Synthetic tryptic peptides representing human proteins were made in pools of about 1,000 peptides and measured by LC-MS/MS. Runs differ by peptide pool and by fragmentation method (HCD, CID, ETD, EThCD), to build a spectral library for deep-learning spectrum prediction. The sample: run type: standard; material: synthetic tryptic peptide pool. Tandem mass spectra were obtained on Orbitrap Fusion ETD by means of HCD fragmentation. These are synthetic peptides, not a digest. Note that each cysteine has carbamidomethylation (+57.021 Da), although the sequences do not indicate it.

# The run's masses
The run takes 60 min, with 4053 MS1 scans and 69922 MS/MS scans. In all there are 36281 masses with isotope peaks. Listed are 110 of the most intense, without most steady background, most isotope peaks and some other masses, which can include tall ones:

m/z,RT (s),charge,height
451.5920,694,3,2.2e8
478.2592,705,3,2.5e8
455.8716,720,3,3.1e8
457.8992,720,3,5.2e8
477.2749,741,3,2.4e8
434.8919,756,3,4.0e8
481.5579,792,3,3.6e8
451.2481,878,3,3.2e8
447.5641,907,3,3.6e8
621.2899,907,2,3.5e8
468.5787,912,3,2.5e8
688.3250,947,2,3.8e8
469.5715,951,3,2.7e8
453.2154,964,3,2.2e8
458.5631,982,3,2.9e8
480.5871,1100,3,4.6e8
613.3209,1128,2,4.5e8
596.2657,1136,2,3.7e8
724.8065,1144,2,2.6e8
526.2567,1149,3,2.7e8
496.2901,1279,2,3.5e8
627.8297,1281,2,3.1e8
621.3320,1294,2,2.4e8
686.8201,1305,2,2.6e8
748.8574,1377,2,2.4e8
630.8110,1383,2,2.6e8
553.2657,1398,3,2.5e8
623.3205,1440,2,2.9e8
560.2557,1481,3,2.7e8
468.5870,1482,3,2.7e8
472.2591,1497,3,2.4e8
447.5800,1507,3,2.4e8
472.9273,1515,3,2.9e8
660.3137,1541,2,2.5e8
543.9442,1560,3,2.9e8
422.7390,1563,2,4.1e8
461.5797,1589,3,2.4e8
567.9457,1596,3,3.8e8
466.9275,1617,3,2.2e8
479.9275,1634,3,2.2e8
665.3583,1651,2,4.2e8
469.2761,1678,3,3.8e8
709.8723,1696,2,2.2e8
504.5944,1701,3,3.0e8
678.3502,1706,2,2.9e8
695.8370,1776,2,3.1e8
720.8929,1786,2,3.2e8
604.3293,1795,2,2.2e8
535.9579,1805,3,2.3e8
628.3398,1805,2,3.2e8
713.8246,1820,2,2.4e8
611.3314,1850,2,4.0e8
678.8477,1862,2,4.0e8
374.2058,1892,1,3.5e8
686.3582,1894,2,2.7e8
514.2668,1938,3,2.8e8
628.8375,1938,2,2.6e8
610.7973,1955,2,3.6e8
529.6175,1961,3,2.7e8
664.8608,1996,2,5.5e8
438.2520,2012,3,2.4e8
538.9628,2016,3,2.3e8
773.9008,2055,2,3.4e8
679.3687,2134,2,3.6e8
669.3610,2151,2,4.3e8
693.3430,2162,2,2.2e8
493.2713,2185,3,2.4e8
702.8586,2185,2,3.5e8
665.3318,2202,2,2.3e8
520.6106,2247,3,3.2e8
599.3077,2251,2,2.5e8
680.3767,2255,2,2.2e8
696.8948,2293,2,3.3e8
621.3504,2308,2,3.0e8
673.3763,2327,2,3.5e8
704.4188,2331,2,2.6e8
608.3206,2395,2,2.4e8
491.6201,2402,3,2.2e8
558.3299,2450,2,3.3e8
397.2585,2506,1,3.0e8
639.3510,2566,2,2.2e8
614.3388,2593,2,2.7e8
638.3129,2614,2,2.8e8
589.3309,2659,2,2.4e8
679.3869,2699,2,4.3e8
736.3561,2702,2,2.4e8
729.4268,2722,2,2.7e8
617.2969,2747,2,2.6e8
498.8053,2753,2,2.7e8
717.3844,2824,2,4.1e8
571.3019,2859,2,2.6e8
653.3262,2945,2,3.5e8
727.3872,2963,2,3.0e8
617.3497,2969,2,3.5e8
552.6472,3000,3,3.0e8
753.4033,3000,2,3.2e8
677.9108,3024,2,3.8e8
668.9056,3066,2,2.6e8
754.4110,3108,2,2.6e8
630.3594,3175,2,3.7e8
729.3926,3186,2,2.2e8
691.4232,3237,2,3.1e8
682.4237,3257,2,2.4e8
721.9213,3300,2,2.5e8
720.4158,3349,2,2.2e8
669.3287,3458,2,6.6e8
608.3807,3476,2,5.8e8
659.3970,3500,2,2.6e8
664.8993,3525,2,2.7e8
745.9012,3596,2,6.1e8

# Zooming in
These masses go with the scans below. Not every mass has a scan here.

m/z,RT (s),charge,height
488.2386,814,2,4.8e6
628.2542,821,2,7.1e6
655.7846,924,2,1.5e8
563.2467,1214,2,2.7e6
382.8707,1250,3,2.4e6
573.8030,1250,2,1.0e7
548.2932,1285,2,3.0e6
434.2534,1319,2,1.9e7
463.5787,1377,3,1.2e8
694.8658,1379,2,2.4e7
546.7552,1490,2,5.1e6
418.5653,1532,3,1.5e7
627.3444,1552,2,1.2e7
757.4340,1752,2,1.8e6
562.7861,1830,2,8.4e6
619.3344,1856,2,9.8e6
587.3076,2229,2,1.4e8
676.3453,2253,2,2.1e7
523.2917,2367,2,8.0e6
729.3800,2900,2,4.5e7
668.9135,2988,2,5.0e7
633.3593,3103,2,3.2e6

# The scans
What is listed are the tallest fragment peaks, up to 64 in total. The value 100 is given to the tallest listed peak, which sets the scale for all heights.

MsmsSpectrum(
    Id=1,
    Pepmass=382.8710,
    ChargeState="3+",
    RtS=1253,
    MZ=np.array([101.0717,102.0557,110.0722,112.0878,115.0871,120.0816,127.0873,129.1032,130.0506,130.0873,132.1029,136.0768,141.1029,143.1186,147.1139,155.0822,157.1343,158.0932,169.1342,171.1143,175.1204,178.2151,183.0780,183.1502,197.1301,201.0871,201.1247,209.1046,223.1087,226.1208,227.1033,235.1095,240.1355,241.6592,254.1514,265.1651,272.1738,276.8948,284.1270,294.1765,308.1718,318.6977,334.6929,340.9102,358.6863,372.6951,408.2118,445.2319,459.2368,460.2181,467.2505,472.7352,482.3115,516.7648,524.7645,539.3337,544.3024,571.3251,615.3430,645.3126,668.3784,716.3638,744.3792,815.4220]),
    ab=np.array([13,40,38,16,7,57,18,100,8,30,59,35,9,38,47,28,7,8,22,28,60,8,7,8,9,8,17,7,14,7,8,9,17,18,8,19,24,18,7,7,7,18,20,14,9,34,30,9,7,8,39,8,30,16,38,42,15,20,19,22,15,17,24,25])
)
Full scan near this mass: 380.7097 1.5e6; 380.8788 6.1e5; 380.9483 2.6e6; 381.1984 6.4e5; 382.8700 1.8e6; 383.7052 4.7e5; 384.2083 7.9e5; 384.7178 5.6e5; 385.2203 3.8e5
Matched peaks:
132.1029 y1
171.1143 b2
544.3024 b5
615.3430 b6
308.1718 b6^2
744.3792 b7
372.6951 b7^2
815.4220 b8
408.2118 b8^2
472.7352 b9^2
143.1186 a2
445.2319 int. AVHH
102.0557 imm E
110.0722 imm H
Sequence: VAVHHAEAEAL (firm, 99%)

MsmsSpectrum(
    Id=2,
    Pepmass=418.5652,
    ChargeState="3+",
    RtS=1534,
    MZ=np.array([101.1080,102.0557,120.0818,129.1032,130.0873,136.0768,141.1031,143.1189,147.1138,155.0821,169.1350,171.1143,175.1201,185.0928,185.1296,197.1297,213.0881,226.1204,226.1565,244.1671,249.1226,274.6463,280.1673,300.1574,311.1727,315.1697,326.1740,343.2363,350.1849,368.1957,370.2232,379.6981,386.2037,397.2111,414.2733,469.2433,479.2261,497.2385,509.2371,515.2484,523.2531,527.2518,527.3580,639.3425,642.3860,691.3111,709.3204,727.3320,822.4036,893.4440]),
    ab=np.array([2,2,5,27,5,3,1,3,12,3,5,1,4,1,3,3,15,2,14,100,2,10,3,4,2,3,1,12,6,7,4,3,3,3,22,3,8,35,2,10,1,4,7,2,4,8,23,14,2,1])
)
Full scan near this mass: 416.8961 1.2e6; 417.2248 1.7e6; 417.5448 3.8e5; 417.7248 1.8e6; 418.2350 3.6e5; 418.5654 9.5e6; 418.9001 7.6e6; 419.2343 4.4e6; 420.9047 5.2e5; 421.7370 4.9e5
Matched peaks:
147.1138 y1
244.1671 y2
343.2363 y3
414.2733 y4
527.3580 y5
642.3860 y6
370.2232 y7^2
386.2037 b4
515.2484 b5
727.3320 b7
129.1032 y1-H2O
130.0873 y1-NH3
226.1565 y2-H2O
120.0818 b3-H2O^2
368.1957 b4-H2O
185.0928 b4-NH3^2
497.2385 b5-H2O
249.1226 b5-H2O^2
709.3204 b7-H2O
822.4036 b8-H2O
893.4440 b9-H2O
143.1189 int. AV-CO
169.1350 int. VP-CO
171.1143 int. AV
185.1296 int. IA
197.1297 int. VP
213.0881 int. PD
300.1574 int. DIA
315.1697 int. KGE
326.1740 int. PDI
397.2111 int. PDIA
101.1080 imm K
102.0557 imm E
Sequence: AKGEEPDIAVPK (firm, 99%)

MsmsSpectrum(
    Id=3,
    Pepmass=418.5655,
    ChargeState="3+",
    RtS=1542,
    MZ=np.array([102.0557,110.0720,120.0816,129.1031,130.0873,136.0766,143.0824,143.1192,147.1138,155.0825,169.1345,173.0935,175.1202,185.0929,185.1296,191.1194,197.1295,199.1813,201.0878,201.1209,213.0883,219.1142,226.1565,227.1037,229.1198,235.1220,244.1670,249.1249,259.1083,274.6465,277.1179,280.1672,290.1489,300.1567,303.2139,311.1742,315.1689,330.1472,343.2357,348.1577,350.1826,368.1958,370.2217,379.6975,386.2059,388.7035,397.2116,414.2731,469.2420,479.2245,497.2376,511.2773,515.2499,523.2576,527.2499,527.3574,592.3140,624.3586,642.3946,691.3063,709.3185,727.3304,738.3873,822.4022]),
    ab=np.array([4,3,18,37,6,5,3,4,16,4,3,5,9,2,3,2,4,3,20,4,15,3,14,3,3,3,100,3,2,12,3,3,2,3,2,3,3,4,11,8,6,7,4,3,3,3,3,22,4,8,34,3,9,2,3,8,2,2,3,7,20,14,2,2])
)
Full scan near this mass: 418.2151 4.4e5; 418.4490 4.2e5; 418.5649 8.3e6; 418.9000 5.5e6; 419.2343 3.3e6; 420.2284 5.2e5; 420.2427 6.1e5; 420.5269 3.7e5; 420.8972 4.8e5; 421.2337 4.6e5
Same precursor as scan 2 and at about the same time. The peaks in common include scan 2's b5, b7, y1, y2, y3, y4, y5 and y7^2.
Matched peaks:
147.1138 y1
244.1670 y2
343.2357 y3
414.2731 y4
527.3574 y5
370.2217 y7^2
386.2059 b4
515.2499 b5
727.3304 b7
129.1031 y1-H2O
130.0873 y1-NH3
226.1565 y2-H2O
120.0816 b3-H2O^2
368.1958 b4-H2O
185.0929 b4-NH3^2
497.2376 b5-H2O
249.1249 b5-H2O^2
709.3185 b7-H2O
822.4022 b8-H2O
169.1345 int. VP-CO
185.1296 int. IA
197.1295 int. VP
201.1209 int. DI-CO
213.0883 int. PD
227.1037 int. EP
229.1198 int. DI
300.1567 int. DIA
315.1689 int. KGE
397.2116 int. PDIA
102.0557 imm E
Sequence: AKGEEPDIAVPK (firm, 99%)

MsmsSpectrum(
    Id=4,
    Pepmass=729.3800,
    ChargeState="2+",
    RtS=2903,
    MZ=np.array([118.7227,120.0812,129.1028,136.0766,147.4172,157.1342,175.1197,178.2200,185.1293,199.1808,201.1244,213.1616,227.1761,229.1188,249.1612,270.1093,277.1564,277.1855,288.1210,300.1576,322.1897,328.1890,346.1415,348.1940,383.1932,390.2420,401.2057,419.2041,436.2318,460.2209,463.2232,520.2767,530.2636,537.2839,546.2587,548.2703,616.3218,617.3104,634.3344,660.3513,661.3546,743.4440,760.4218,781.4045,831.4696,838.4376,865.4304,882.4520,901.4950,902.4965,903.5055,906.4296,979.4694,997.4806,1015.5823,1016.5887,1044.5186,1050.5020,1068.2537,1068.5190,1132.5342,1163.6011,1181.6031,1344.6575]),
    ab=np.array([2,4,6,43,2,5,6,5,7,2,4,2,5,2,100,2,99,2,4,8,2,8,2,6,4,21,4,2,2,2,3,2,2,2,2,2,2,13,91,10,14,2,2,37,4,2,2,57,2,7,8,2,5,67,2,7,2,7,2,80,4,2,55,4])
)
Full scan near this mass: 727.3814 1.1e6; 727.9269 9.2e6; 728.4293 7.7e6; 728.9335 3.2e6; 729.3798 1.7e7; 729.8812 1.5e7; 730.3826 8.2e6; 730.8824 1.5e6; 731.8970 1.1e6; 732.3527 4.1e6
Matched peaks:
175.1197 y1
322.1897 y2
436.2318 y3
537.2839 y4
634.3344 y5
781.4045 y6
882.4520 y7
997.4806 y8
1068.5190 y9
1181.6031 y10
1344.6575 y11
277.1564 b2
390.2420 b3
419.2041 y3-NH3
616.3218 y5-H2O
617.3104 y5-NH3
865.4304 y7-NH3
979.4694 y8-H2O
1050.5020 y9-H2O
1163.6011 y10-H2O
249.1612 a2
157.1342 int. LA-CO
185.1293 int. LA
270.1093 int. ADT-H2O
288.1210 int. ADT
300.1576 int. LAD
348.1940 int. YLA
401.2057 int. LADT
460.2209 int. FPTN
463.2232 int. YLAD
120.0812 imm F
136.0766 imm Y
Sequence: LYLADTFPTNFR (firm, 99%)

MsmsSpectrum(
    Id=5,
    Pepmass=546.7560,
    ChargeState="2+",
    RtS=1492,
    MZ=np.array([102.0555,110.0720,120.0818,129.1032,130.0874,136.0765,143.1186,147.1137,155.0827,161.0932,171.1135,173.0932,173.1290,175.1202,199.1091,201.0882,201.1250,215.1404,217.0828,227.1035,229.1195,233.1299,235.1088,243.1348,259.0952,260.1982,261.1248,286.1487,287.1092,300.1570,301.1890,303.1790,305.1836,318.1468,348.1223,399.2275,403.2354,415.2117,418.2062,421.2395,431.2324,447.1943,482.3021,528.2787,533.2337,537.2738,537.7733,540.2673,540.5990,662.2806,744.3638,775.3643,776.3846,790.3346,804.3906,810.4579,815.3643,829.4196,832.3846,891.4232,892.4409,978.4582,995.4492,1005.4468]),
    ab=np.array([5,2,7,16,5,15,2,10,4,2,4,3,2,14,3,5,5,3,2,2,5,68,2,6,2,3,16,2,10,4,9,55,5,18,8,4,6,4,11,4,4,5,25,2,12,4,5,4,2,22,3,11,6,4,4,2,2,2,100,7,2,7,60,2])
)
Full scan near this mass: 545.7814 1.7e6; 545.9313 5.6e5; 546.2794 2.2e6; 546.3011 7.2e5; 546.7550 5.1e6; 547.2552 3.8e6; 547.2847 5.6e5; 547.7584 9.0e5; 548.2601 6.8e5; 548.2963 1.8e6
Matched peaks:
175.1202 y1
303.1790 y2
418.2062 y3
533.2337 y4
662.2806 y5
775.3643 y6
832.3846 y7
995.4492 y8
261.1248 b2
318.1468 b3
431.2324 b4
790.3346 b7
286.1487 y2-NH3
815.3643 y7-NH3
233.1299 a2
403.2354 a4
143.1186 int. GL-CO
171.1135 int. GL
215.1404 int. LE-CO
243.1348 int. LE
300.1570 int. GLE
102.0555 imm E
136.0765 imm Y
Sequence: PYGLEDDQR (firm, 99%)

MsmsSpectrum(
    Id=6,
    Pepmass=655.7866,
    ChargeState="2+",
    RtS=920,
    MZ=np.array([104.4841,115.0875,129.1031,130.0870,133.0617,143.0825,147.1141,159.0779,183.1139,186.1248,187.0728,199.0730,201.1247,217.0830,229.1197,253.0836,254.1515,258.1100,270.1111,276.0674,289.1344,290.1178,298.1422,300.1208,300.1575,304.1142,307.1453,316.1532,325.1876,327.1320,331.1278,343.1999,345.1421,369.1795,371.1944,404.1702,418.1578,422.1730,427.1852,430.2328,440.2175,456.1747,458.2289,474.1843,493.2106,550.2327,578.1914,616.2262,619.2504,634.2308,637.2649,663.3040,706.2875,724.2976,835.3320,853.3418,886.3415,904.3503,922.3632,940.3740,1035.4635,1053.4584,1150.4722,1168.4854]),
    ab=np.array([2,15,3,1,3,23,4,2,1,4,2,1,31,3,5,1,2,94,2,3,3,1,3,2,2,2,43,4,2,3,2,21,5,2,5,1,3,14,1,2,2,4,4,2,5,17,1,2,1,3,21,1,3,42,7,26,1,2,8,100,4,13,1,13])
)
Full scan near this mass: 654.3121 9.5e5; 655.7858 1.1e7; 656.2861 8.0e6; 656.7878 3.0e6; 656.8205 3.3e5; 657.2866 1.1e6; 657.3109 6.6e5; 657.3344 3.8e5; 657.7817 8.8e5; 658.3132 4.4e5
Matched peaks:
147.1141 y1
307.1453 y2
422.1730 y3
493.2106 y4
550.2327 y5
637.2649 y6
724.2976 y7
853.3418 y8
940.3740 y9
1053.4584 y10
1168.4854 y11
143.0825 b2
258.1100 b3
371.1944 b4
458.2289 b5
129.1031 y1-H2O
130.0870 y1-NH3
289.1344 y2-H2O
290.1178 y2-NH3
619.2504 y6-H2O
706.2875 y7-H2O
835.3320 y8-H2O
922.3632 y9-H2O
1150.4722 y11-H2O
440.2175 b5-H2O
115.0875 a2
343.1999 a4
430.2328 a5
159.0779 int. AD-CO
183.1139 int. IS-H2O
187.0728 int. AD
199.0730 int. SE-H2O
201.1247 int. IS
217.0830 int. SE
229.1197 int. DI
276.0674 int. DC
298.1422 int. DIS-H2O
300.1575 int. ADI
304.1142 int. SES
316.1532 int. DIS
331.1278 int. SGAD
Sequence: AADISESSGADCK (firm, 99%)

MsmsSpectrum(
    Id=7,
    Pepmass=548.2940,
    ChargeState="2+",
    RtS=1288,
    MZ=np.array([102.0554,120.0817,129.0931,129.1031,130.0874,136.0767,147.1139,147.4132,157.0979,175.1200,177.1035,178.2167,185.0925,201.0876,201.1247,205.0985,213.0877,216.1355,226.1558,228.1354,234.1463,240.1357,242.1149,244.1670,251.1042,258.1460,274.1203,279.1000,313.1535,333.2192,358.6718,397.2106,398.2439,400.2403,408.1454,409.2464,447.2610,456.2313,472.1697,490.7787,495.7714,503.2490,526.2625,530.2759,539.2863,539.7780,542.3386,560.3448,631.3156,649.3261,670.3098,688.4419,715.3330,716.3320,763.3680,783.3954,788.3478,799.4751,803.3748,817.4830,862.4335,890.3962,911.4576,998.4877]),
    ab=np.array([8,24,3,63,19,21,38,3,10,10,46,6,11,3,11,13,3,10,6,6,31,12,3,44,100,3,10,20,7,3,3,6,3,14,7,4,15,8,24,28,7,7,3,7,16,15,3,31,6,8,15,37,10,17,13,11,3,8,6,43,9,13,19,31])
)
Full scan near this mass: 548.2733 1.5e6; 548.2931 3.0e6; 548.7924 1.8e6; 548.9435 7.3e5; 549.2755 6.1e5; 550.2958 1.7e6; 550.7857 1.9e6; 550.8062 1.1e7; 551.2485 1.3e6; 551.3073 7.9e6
Matched peaks:
147.1139 y1
234.1463 y2
333.2192 y3
447.2610 y4
560.3448 y5
688.4419 y6
817.4830 y7
409.2464 y7^2
490.7787 y8^2
279.1000 b2
408.1454 b3
649.3261 b5
763.3680 b6
862.4335 b7
129.1031 y1-H2O
130.0874 y1-NH3
216.1355 y2-H2O
542.3386 y5-H2O
799.4751 y7-H2O
400.2403 y7-H2O^2
631.3156 b5-H2O
251.1042 a2
539.2863 precursor-H2O^2
539.7780 precursor-NH3^2
228.1354 int. LN
240.1357 int. EK-H2O
258.1460 int. EK
102.0554 imm E
136.0767 imm Y
Sequence: DYEKLNVSK (firm, 99%)

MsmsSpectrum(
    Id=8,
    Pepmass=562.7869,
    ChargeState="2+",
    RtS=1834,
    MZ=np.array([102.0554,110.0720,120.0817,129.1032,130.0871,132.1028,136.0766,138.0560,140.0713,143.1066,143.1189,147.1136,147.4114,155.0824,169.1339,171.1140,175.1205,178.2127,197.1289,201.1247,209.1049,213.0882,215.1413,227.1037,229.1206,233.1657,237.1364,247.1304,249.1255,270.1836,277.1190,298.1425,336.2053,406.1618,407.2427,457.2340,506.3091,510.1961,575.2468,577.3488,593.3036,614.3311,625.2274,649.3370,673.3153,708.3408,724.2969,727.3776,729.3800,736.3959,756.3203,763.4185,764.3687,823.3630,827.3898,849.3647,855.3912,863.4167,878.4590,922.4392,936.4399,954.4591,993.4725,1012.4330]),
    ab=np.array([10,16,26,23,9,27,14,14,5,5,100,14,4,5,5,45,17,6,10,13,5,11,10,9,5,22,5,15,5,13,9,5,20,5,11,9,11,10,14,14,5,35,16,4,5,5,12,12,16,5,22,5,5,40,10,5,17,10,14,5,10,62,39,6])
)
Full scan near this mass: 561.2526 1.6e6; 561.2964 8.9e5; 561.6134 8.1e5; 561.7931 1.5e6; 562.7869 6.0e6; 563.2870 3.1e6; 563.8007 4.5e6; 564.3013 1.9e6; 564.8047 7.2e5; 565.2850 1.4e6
Matched peaks:
132.1028 y1
247.1304 y2
756.3203 y7
855.3912 y8
954.4591 y9
171.1140 b2
270.1836 b3
506.3091 b5
577.3488 b6
763.4185 b8
993.4725 b10
229.1206 y2-H2O
936.4399 y9-H2O
143.1189 a2
209.1049 int. HA
237.1364 int. VH
336.2053 int. VVH
407.2427 int. VVHA
102.0554 imm E
110.0720 imm H
Sequence: AVVVHAGEDDL (firm, 99%)

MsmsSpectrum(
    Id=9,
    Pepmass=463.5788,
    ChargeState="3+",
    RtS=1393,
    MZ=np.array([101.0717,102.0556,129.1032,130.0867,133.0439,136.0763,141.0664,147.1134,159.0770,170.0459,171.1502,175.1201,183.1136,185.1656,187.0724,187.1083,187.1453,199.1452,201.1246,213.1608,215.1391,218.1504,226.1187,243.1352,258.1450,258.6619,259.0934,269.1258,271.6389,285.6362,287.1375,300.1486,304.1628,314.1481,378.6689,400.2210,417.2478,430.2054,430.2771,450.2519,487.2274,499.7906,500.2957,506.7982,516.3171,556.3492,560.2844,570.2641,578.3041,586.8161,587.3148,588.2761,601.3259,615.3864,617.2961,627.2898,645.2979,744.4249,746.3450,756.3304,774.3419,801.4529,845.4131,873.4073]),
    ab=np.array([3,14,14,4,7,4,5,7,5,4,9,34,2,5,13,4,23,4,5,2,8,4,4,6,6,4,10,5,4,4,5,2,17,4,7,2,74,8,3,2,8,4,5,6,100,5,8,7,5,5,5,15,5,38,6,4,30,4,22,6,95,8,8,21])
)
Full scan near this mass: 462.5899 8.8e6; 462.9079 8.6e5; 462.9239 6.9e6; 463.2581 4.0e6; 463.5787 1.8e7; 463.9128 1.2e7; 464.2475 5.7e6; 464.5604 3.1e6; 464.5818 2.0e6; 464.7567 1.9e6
Matched peaks:
175.1201 y1
304.1628 y2
417.2478 y3
516.3171 y4
258.6619 y4^2
615.3864 y5
744.4249 y6
801.4529 y7
430.2054 b4
487.2274 b5
588.2761 b6
645.2979 b7
774.3419 b8
873.4073 b9
287.1375 y2-NH3
400.2210 y3-NH3
570.2641 b6-H2O
285.6362 b6-H2O^2
627.2898 b7-H2O
314.1481 b7-H2O^2
756.3304 b8-H2O
378.6689 b8-H2O^2
560.2844 a6
617.2961 a7
746.3450 a8
845.4131 a9
141.0664 int. GT-H2O
159.0770 int. GT
171.1502 int. VV-CO
185.1656 int. VL-CO
187.0724 int. GE
199.1452 int. VV
213.1608 int. VL
215.1391 int. LE-CO
243.1352 int. LE
102.0556 imm E
Sequence: SRGEGTGEVVLER (firm, 99%)

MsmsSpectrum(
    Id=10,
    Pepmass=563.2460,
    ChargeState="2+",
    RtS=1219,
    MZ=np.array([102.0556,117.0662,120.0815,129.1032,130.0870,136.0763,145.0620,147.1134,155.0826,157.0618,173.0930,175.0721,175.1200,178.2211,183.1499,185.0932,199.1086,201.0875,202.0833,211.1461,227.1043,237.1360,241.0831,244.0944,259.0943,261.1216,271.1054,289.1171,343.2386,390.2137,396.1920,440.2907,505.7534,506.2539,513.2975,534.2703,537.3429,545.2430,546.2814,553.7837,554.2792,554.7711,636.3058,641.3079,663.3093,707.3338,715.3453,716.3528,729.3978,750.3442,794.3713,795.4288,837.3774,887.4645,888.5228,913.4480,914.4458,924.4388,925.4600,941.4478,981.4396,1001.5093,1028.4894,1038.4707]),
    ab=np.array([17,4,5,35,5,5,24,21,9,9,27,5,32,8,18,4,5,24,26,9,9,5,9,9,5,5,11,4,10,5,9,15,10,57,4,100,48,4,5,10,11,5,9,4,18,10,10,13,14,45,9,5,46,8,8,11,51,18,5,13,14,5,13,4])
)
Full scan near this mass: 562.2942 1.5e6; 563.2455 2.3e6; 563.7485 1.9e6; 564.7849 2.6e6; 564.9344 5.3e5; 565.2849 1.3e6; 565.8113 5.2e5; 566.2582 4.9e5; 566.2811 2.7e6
Matched peaks:
175.1200 y1
534.2703 y4
663.3093 y5
750.3442 y6
837.3774 y7
981.4396 y9
1038.4707 y10
145.0620 b2
202.0833 b3
289.1171 b4
271.1054 b4-H2O
117.0662 a2
261.1216 a4
102.0556 imm E
120.0815 imm F
Sequence: SGGSSSEPFDR (firm, 99%)

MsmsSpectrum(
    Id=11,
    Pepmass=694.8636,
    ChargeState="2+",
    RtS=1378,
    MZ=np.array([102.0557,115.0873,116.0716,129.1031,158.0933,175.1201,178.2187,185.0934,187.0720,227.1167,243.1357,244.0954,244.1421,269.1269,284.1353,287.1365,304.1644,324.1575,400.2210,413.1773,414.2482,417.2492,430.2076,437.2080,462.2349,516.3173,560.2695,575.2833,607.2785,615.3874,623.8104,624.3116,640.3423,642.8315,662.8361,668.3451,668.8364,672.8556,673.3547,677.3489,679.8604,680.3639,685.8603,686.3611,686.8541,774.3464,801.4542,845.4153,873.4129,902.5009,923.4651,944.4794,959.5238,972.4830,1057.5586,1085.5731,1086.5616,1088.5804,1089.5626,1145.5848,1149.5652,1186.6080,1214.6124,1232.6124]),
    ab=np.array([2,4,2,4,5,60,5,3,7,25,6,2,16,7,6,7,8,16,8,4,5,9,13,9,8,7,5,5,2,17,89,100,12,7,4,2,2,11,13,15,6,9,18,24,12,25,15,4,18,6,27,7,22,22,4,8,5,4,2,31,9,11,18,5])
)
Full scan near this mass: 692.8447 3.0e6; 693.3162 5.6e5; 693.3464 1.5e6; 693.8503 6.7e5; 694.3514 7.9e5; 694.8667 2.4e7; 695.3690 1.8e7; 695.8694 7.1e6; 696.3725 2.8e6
The same neutral mass as scan 9, at another charge and at about the same time. The peaks in common include that scan's b8, b9, y1, y2, y3, y4, y5 and y7.
Matched peaks:
175.1201 y1
304.1644 y2
417.2492 y3
516.3173 y4
615.3874 y5
801.4542 y7
902.5009 y8
959.5238 y9
1145.5848 y11
244.1421 b2
430.2076 b4
774.3464 b8
873.4129 b9
437.2080 b9^2
972.4830 b10
1085.5731 b11
1214.6124 b12
158.0933 y1-NH3
287.1365 y2-NH3
400.2210 y3-NH3
642.8315 y12-NH3^2
227.1167 b2-NH3
284.1353 b3-NH3
413.1773 b4-NH3
845.4153 a9
944.4794 a10
1057.5586 a11
1186.6080 a12
685.8603 precursor-H2O^2
187.0720 int. GE
243.1357 int. LE
244.0954 int. GEG
102.0557 imm E
686.3611 precursor-H2O^2 13C
686.8541 precursor-H2O^2 13C2
1086.5616 b11 13C
Sequence: SRGEGTGEVVLER (firm, 99%)

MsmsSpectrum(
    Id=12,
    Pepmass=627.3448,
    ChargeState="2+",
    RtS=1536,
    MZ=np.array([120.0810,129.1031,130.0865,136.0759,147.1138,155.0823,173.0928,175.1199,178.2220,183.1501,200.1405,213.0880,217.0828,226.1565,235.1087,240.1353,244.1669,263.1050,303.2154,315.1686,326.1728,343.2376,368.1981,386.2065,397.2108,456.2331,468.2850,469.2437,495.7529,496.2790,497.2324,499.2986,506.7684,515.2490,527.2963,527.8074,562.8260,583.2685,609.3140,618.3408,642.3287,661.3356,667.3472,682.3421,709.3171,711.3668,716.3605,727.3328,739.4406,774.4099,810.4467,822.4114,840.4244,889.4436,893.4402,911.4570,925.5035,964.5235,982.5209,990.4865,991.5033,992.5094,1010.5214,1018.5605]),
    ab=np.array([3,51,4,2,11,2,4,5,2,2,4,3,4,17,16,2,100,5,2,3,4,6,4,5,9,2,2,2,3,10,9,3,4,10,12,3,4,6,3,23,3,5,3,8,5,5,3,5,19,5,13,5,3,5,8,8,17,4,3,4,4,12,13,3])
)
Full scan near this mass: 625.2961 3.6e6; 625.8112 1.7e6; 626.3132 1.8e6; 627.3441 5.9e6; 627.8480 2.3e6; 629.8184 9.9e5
The same neutral mass as scan 3, at another charge and at about the same time. Shared peaks include that scan's b4, b5, b7, y1, y2 and y3.
Matched peaks:
147.1138 y1
244.1669 y2
343.2376 y3
739.4406 y7
200.1405 b2
386.2065 b4
515.2490 b5
727.3328 b7
840.4244 b8
911.4570 b9
456.2331 b9^2
1010.5214 b10
129.1031 y1-H2O
130.0865 y1-NH3
226.1565 y2-H2O
240.1353 b3-NH3
368.1981 b4-H2O
497.2324 b5-H2O
709.3171 b7-H2O
822.4114 b8-H2O
893.4402 b9-H2O
992.5094 b10-H2O
982.5209 a10
618.3408 precursor-H2O^2
213.0880 int. PD
315.1686 int. KGE
326.1728 int. PDI
397.2108 int. PDIA
496.2790 int. PDIAV
Sequence: AKGEEPDIAVPK (firm, 99%)

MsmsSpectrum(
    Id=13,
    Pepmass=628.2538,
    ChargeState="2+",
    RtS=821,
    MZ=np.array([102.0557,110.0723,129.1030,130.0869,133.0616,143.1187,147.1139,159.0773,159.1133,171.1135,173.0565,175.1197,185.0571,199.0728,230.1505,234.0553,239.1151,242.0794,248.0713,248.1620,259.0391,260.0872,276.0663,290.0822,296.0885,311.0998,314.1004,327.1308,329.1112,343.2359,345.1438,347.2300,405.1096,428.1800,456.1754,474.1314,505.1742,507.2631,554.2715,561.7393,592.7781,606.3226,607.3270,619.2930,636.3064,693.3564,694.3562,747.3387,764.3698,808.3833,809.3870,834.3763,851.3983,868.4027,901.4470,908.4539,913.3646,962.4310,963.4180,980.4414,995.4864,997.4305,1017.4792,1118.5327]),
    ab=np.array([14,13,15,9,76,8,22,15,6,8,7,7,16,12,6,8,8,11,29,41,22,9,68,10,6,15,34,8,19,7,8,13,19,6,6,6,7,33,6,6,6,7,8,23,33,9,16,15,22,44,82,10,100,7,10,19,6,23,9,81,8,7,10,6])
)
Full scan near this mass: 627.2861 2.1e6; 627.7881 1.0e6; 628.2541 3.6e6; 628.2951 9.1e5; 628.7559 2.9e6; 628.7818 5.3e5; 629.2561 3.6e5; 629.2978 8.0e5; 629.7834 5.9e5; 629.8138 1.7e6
Matched peaks:
147.1139 y1
248.1620 y2
347.2300 y3
507.2631 y4
636.3064 y5
764.3698 y6
851.3983 y7
980.4414 y8
276.0663 b2
405.1096 b3
129.1030 y1-H2O
130.0869 y1-NH3
230.1505 y2-H2O
747.3387 y6-NH3
834.3763 y7-NH3
962.4310 y8-H2O
963.4180 y8-NH3
561.7393 y9-H2O^2
474.1314 b4-H2O
248.0713 a2
290.0822 int. CE
327.1308 int. ESQ-H2O
345.1438 int. ESQ
505.1742 int. CESQ
102.0557 imm E
Sequence: DCESQECVTK (firm, 99%)

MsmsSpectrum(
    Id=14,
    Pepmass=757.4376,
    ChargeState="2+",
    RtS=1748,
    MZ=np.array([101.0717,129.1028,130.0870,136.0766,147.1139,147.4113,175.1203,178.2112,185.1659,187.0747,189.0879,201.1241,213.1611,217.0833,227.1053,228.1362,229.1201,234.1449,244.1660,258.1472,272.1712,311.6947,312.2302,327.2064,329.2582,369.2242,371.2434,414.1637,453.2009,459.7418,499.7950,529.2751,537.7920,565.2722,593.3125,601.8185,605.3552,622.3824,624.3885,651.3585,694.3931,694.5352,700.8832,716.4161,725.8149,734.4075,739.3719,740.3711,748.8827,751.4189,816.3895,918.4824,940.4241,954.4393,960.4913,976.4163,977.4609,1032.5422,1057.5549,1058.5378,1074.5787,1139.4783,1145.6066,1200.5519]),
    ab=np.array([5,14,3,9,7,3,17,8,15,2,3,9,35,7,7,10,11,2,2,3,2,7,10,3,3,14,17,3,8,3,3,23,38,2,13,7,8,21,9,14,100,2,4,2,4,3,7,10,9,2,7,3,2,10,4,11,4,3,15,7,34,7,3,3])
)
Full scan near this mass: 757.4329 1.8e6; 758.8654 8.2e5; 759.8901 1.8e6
Matched peaks:
175.1203 y1
272.1712 y2
369.2242 y3
622.3824 y5
751.4189 y6
1074.5787 y9
537.7920 y9^2
601.8185 y10^2
651.3585 y11^2
700.8832 y12^2
213.1611 b2
312.2302 b3
605.3552 y5-NH3
734.4075 y6-NH3
960.4913 y8-NH3
1057.5549 y9-NH3
529.2751 y9-NH3^2
593.3125 y10-NH3^2
185.1659 a2
227.1053 int. PE
228.1362 int. VQ
327.2064 int. VVQ
453.2009 int. PPEE
101.0717 imm Q
Sequence: IVVQPPEEPRPPR (good, 90%)

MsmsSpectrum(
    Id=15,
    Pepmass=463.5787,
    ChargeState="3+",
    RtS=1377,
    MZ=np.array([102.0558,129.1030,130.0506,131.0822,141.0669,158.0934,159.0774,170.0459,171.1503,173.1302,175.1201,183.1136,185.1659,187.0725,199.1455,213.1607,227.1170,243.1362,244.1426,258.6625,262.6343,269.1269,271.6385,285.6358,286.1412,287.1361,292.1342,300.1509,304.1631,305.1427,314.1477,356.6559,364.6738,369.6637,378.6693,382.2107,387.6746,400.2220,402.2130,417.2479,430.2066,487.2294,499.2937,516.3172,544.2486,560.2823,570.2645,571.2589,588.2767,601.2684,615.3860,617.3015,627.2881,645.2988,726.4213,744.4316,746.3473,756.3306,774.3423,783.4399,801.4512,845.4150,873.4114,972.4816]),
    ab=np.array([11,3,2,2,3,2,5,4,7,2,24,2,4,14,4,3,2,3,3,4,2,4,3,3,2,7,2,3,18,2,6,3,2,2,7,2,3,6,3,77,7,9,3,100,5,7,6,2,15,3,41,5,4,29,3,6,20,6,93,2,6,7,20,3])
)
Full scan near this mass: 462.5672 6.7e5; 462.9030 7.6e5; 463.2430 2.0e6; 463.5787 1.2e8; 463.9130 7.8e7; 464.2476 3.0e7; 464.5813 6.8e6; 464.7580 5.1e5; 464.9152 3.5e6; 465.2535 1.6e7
Same precursor as scan 9 and at about the same time. Recurring here: scan 9's y1, y2, y3, y4, y4^2, y5, y6 and y7.
Matched peaks:
175.1201 y1
304.1631 y2
417.2479 y3
516.3172 y4
258.6625 y4^2
615.3860 y5
744.4316 y6
801.4512 y7
244.1426 b2
430.2066 b4
487.2294 b5
588.2767 b6
645.2988 b7
774.3423 b8
387.6746 b8^2
873.4114 b9
972.4816 b10
158.0934 y1-NH3
287.1361 y2-NH3
400.2220 y3-NH3
499.2937 y4-NH3
726.4213 y6-H2O
783.4399 y7-H2O
227.1170 b2-NH3
570.2645 b6-H2O
285.6358 b6-H2O^2
627.2881 b7-H2O
314.1477 b7-H2O^2
756.3306 b8-H2O
378.6693 b8-H2O^2
402.2130 a4
560.2823 a6
617.3015 a7
746.3473 a8
845.4150 a9
131.0822 int. GT-CO
141.0669 int. GT-H2O
159.0774 int. GT
171.1503 int. VV-CO
185.1659 int. VL-CO
187.0725 int. GE
199.1455 int. VV
213.1607 int. VL
243.1362 int. LE
286.1412 int. GEV
102.0558 imm E
571.2589 b6-H2O 13C
Sequence: SRGEGTGEVVLER (firm, 99%)

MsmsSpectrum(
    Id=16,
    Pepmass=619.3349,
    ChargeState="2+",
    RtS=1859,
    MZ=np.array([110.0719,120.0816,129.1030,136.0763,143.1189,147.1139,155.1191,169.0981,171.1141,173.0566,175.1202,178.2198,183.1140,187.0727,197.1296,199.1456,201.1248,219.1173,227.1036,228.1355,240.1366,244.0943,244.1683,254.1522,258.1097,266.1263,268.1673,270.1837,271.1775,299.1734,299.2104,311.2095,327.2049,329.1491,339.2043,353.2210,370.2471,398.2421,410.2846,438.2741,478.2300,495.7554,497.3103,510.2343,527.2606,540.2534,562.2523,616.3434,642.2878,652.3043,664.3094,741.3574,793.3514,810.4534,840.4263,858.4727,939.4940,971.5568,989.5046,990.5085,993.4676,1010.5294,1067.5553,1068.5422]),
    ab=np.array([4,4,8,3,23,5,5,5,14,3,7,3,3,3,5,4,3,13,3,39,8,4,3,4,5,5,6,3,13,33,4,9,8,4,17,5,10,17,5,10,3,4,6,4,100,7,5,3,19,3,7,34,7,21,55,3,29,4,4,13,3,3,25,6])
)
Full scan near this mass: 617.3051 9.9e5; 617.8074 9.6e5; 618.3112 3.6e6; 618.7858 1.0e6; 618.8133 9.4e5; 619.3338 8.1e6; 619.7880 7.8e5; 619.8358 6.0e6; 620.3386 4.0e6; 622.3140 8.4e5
Matched peaks:
175.1202 y1
527.2606 y5
642.2878 y6
741.3574 y7
840.4263 y8
939.4940 y9
1010.5294 y10
1067.5553 y11
171.1141 b2
228.1355 b3
299.1734 b4
398.2421 b5
497.3103 b6
510.2343 y5-NH3
143.1189 a2
271.1775 a4
370.2471 a5
169.0981 int. PA
199.1456 int. VV
270.1837 int. AVV
327.2049 int. VGAV
1068.5422 y11 13C
Sequence: AVGAVVVDPASD[-18.0106]R (tentative, 55%); alternatively AVGAVVVDPAS[-18.0106]DR (speculative, 35%)

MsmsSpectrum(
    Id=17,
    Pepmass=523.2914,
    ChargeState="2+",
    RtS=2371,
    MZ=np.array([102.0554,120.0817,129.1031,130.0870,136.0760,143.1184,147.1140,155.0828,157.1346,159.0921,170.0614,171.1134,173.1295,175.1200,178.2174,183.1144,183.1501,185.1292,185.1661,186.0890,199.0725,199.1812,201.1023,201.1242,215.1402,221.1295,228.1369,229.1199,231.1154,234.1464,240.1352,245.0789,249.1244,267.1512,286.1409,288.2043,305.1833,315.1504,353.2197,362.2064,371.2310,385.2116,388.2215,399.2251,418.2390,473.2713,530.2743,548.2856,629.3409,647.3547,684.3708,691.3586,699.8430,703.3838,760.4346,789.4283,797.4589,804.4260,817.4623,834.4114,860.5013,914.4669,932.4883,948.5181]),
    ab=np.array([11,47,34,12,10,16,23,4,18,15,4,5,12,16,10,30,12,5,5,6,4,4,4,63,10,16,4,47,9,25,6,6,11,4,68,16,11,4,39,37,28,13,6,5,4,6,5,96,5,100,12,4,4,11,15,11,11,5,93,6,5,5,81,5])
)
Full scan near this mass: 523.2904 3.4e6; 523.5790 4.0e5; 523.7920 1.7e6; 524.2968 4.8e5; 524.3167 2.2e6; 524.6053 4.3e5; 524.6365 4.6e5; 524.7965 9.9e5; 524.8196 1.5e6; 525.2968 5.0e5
Matched peaks:
147.1140 y1
234.1464 y2
305.1833 y3
362.2064 y4
548.2856 y5
647.3547 y6
760.4346 y7
817.4623 y8
932.4883 y9
229.1199 b2
286.1409 b3
399.2251 b4
684.3708 b6
129.1031 y1-H2O
130.0870 y1-NH3
530.2743 y5-H2O
629.3409 y6-H2O
201.1242 a2
371.2310 a4
143.1184 int. GL-CO
171.1134 int. GL
315.1504 int. WGA
385.2116 int. DGLV
159.0921 imm W
Sequence: LDGLVWGASK (firm, 99%)

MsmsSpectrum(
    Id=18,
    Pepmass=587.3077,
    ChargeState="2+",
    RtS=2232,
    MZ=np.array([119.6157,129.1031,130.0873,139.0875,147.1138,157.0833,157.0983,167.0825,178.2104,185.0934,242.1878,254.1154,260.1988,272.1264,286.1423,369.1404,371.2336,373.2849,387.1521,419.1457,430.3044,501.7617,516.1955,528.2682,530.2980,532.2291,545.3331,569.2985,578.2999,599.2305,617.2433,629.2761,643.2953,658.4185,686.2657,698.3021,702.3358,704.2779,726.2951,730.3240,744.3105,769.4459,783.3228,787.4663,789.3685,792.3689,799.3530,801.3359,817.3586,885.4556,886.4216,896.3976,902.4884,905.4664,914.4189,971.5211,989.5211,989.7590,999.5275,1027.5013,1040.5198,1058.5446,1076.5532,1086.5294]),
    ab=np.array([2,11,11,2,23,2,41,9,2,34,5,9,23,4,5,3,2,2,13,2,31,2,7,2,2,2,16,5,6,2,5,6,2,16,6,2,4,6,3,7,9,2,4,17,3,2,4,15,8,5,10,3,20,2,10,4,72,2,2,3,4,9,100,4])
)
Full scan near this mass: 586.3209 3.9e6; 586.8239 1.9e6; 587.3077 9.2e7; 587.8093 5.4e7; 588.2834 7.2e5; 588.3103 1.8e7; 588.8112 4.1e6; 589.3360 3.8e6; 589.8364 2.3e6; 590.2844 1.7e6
Matched peaks:
147.1138 y1
260.1988 y2
373.2849 y3
430.3044 y4
545.3331 y5
658.4185 y6
787.4663 y7
902.4884 y8
989.5211 y9
1076.5532 y10
185.0934 b2
272.1264 b3
387.1521 b4
516.1955 b5
629.2761 b6
744.3105 b7
801.3359 b8
914.4189 b9
1027.5013 b10
129.1031 y1-H2O
130.0873 y1-NH3
242.1878 y2-H2O
769.4459 y7-H2O
885.4556 y8-NH3
1058.5446 y10-H2O
167.0825 b2-H2O
254.1154 b3-H2O
369.1404 b4-H2O
726.2951 b7-H2O
783.3228 b8-H2O
896.3976 b9-H2O
157.0983 a2
886.4216 a9
578.2999 precursor-H2O^2
286.1423 int. LDG
419.1457 int. SSDE
Sequence: PSSDELDGIIK (firm, 99%)

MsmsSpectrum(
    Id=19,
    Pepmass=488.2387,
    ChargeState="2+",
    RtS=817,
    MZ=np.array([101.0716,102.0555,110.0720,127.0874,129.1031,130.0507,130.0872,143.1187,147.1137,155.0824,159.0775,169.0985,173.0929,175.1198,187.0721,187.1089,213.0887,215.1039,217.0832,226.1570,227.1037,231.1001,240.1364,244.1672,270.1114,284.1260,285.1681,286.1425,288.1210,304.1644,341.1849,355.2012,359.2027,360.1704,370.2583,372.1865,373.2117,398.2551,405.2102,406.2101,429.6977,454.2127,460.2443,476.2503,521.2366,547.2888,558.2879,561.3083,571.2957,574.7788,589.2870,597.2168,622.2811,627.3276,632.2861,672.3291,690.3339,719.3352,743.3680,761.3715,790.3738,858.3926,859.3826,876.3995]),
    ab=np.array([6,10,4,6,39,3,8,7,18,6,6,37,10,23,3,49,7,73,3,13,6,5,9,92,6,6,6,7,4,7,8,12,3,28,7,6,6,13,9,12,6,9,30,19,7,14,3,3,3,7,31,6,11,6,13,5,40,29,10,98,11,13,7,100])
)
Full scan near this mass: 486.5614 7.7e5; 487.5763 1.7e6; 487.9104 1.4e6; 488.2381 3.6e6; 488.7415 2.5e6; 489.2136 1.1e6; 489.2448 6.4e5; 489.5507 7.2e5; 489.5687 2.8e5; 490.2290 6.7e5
Matched peaks:
147.1137 y1
244.1672 y2
373.2117 y3
460.2443 y4
589.2870 y5
690.3339 y6
761.3715 y7
876.3995 y8
215.1039 b2
286.1425 b3
129.1031 y1-H2O
130.0872 y1-NH3
226.1570 y2-H2O
355.2012 y3-H2O
672.3291 y6-H2O
743.3680 y7-H2O
372.1865 y7-H2O^2
858.3926 y8-H2O
429.6977 y8-H2O^2
187.1089 a2
155.0824 int. AT-H2O
159.0775 int. DA-CO
173.0929 int. AT
187.0721 int. DA
213.0887 int. TE-H2O
217.0832 int. ES
227.1037 int. EP
231.1001 int. TE
270.1114 int. DAT-H2O
288.1210 int. DAT
102.0555 imm E
859.3826 y8-H2O 13C
Sequence: VDATESEPK (firm, 99%)

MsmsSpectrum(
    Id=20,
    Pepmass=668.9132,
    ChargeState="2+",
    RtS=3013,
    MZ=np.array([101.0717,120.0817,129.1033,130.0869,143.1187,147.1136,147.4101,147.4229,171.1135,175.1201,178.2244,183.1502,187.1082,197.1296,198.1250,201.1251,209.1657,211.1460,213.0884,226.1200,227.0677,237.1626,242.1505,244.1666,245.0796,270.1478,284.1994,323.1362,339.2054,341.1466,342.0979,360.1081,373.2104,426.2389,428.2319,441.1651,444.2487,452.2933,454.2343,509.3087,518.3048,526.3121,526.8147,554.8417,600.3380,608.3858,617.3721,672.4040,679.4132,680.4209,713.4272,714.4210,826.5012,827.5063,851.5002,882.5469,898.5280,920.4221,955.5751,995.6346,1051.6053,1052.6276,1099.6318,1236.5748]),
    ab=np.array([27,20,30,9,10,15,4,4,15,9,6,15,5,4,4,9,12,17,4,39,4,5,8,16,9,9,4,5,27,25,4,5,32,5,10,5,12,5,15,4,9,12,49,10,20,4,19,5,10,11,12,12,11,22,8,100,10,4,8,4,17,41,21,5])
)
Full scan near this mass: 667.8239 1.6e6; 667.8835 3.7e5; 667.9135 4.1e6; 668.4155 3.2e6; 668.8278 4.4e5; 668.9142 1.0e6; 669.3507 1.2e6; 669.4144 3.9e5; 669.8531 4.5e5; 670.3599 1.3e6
Matched peaks: none made
Sequence: no peptide assigned
Several fragments fit a peptide of similar m/z: GLIPQLIGVAPEK (2+, m/z 667.91): y1 147.1136, b2 171.1135, b3 284.1994, y3 373.2104, y4 444.2487, b5 509.3087, y6 600.3380, y7 713.4272, y8 826.5012, y10 1051.6053

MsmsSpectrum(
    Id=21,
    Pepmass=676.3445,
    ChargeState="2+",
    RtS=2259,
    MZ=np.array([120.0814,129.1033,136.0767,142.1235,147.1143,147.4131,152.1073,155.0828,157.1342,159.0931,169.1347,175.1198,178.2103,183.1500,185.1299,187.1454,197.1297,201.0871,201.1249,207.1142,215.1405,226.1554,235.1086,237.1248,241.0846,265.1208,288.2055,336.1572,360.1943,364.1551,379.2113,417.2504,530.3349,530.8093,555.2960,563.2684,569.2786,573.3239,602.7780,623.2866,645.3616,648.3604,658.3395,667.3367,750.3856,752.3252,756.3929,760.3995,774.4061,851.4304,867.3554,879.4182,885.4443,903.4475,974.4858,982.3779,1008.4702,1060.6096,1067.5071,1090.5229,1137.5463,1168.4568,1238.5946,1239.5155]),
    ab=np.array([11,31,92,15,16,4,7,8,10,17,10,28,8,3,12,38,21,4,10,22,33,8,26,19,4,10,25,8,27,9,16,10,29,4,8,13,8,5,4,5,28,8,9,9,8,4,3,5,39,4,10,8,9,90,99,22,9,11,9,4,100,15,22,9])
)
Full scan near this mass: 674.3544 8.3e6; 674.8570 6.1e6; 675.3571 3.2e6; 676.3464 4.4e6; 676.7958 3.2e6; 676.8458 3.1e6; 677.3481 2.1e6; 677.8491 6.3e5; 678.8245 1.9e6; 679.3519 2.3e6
Matched peaks:
175.1198 y1
288.2055 y2
417.2504 y3
530.3349 y4
645.3616 y5
774.4061 y6
903.4475 y7
974.4858 y8
1137.5463 y9
569.2786 y9^2
1238.5946 y10
215.1405 b2
756.3929 y6-H2O
885.4443 y7-H2O
197.1297 b2-H2O
360.1943 b3-H2O
187.1454 a2
667.3367 precursor-H2O^2
201.0871 int. AE
207.1142 int. YA-CO
235.1086 int. YA
237.1248 int. TY-CO
265.1208 int. TY
336.1572 int. TYA
364.1551 int. YAE
136.0767 imm Y
Sequence: LTYAEEDLELR (firm, 99%)

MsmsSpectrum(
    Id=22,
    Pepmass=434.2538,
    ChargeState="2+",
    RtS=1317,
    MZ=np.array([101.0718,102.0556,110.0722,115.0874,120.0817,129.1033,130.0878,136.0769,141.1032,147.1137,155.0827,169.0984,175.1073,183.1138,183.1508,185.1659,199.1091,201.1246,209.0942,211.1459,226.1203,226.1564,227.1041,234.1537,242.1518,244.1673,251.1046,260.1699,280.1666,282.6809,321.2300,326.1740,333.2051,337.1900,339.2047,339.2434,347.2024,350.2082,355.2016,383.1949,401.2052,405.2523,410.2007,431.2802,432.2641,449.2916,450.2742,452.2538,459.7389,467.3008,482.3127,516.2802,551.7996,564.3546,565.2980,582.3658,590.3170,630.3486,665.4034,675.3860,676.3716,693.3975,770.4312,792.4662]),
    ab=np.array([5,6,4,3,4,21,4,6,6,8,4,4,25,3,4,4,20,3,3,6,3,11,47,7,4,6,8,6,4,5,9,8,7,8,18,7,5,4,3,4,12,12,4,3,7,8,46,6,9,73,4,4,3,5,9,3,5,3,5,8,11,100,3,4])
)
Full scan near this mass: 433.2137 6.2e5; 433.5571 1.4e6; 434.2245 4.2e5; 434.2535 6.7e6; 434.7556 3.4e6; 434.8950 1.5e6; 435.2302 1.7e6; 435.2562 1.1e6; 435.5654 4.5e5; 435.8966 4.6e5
Matched peaks:
175.1073 y2
401.2052 y4
226.1564 b2
339.2434 b3
467.3008 b4
234.1537 b4^2
564.3546 b5
282.6809 b5^2
693.3975 b6
347.2024 b6^2
792.4662 b7
383.1949 y4-H2O
321.2300 b3-H2O
449.2916 b4-H2O
450.2742 b4-NH3
675.3860 b6-H2O
676.3716 b6-NH3
665.4034 a6
183.1508 int. PL-CO
199.1091 int. PE-CO
209.0942 int. PE-H2O
211.1459 int. PL
226.1203 int. QP
227.1041 int. PE
242.1518 int. LQ
326.1740 int. PEV
339.2047 int. PLQ
565.2980 int. PLQPE
101.0718 imm Q
102.0556 imm E
Sequence: KPLQPEVG (firm, 99%)

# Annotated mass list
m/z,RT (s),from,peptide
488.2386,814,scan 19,VDATESEPK
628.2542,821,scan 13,DCESQECVTK
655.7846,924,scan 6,AADISESSGADCK
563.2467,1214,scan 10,SGGSSSEPFDR
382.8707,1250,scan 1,VAVHHAEAEAL
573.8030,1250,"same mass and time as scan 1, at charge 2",VAVHHAEAEAL
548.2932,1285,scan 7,DYEKLNVSK
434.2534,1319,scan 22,KPLQPEVG
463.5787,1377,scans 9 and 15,SRGEGTGEVVLER
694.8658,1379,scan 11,SRGEGTGEVVLER
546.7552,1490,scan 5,PYGLEDDQR
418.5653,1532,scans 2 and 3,AKGEEPDIAVPK
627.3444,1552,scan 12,AKGEEPDIAVPK
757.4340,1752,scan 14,IVVQPPEEPRPPR
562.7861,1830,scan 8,AVVVHAGEDDL
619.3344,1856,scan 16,AVGAVVVDPASD[-18.0106]R (site uncertain)
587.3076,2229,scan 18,PSSDELDGIIK
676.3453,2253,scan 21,LTYAEEDLELR
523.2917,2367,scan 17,LDGLVWGASK
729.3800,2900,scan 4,LYLADTFPTNFR
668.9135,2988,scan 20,no label
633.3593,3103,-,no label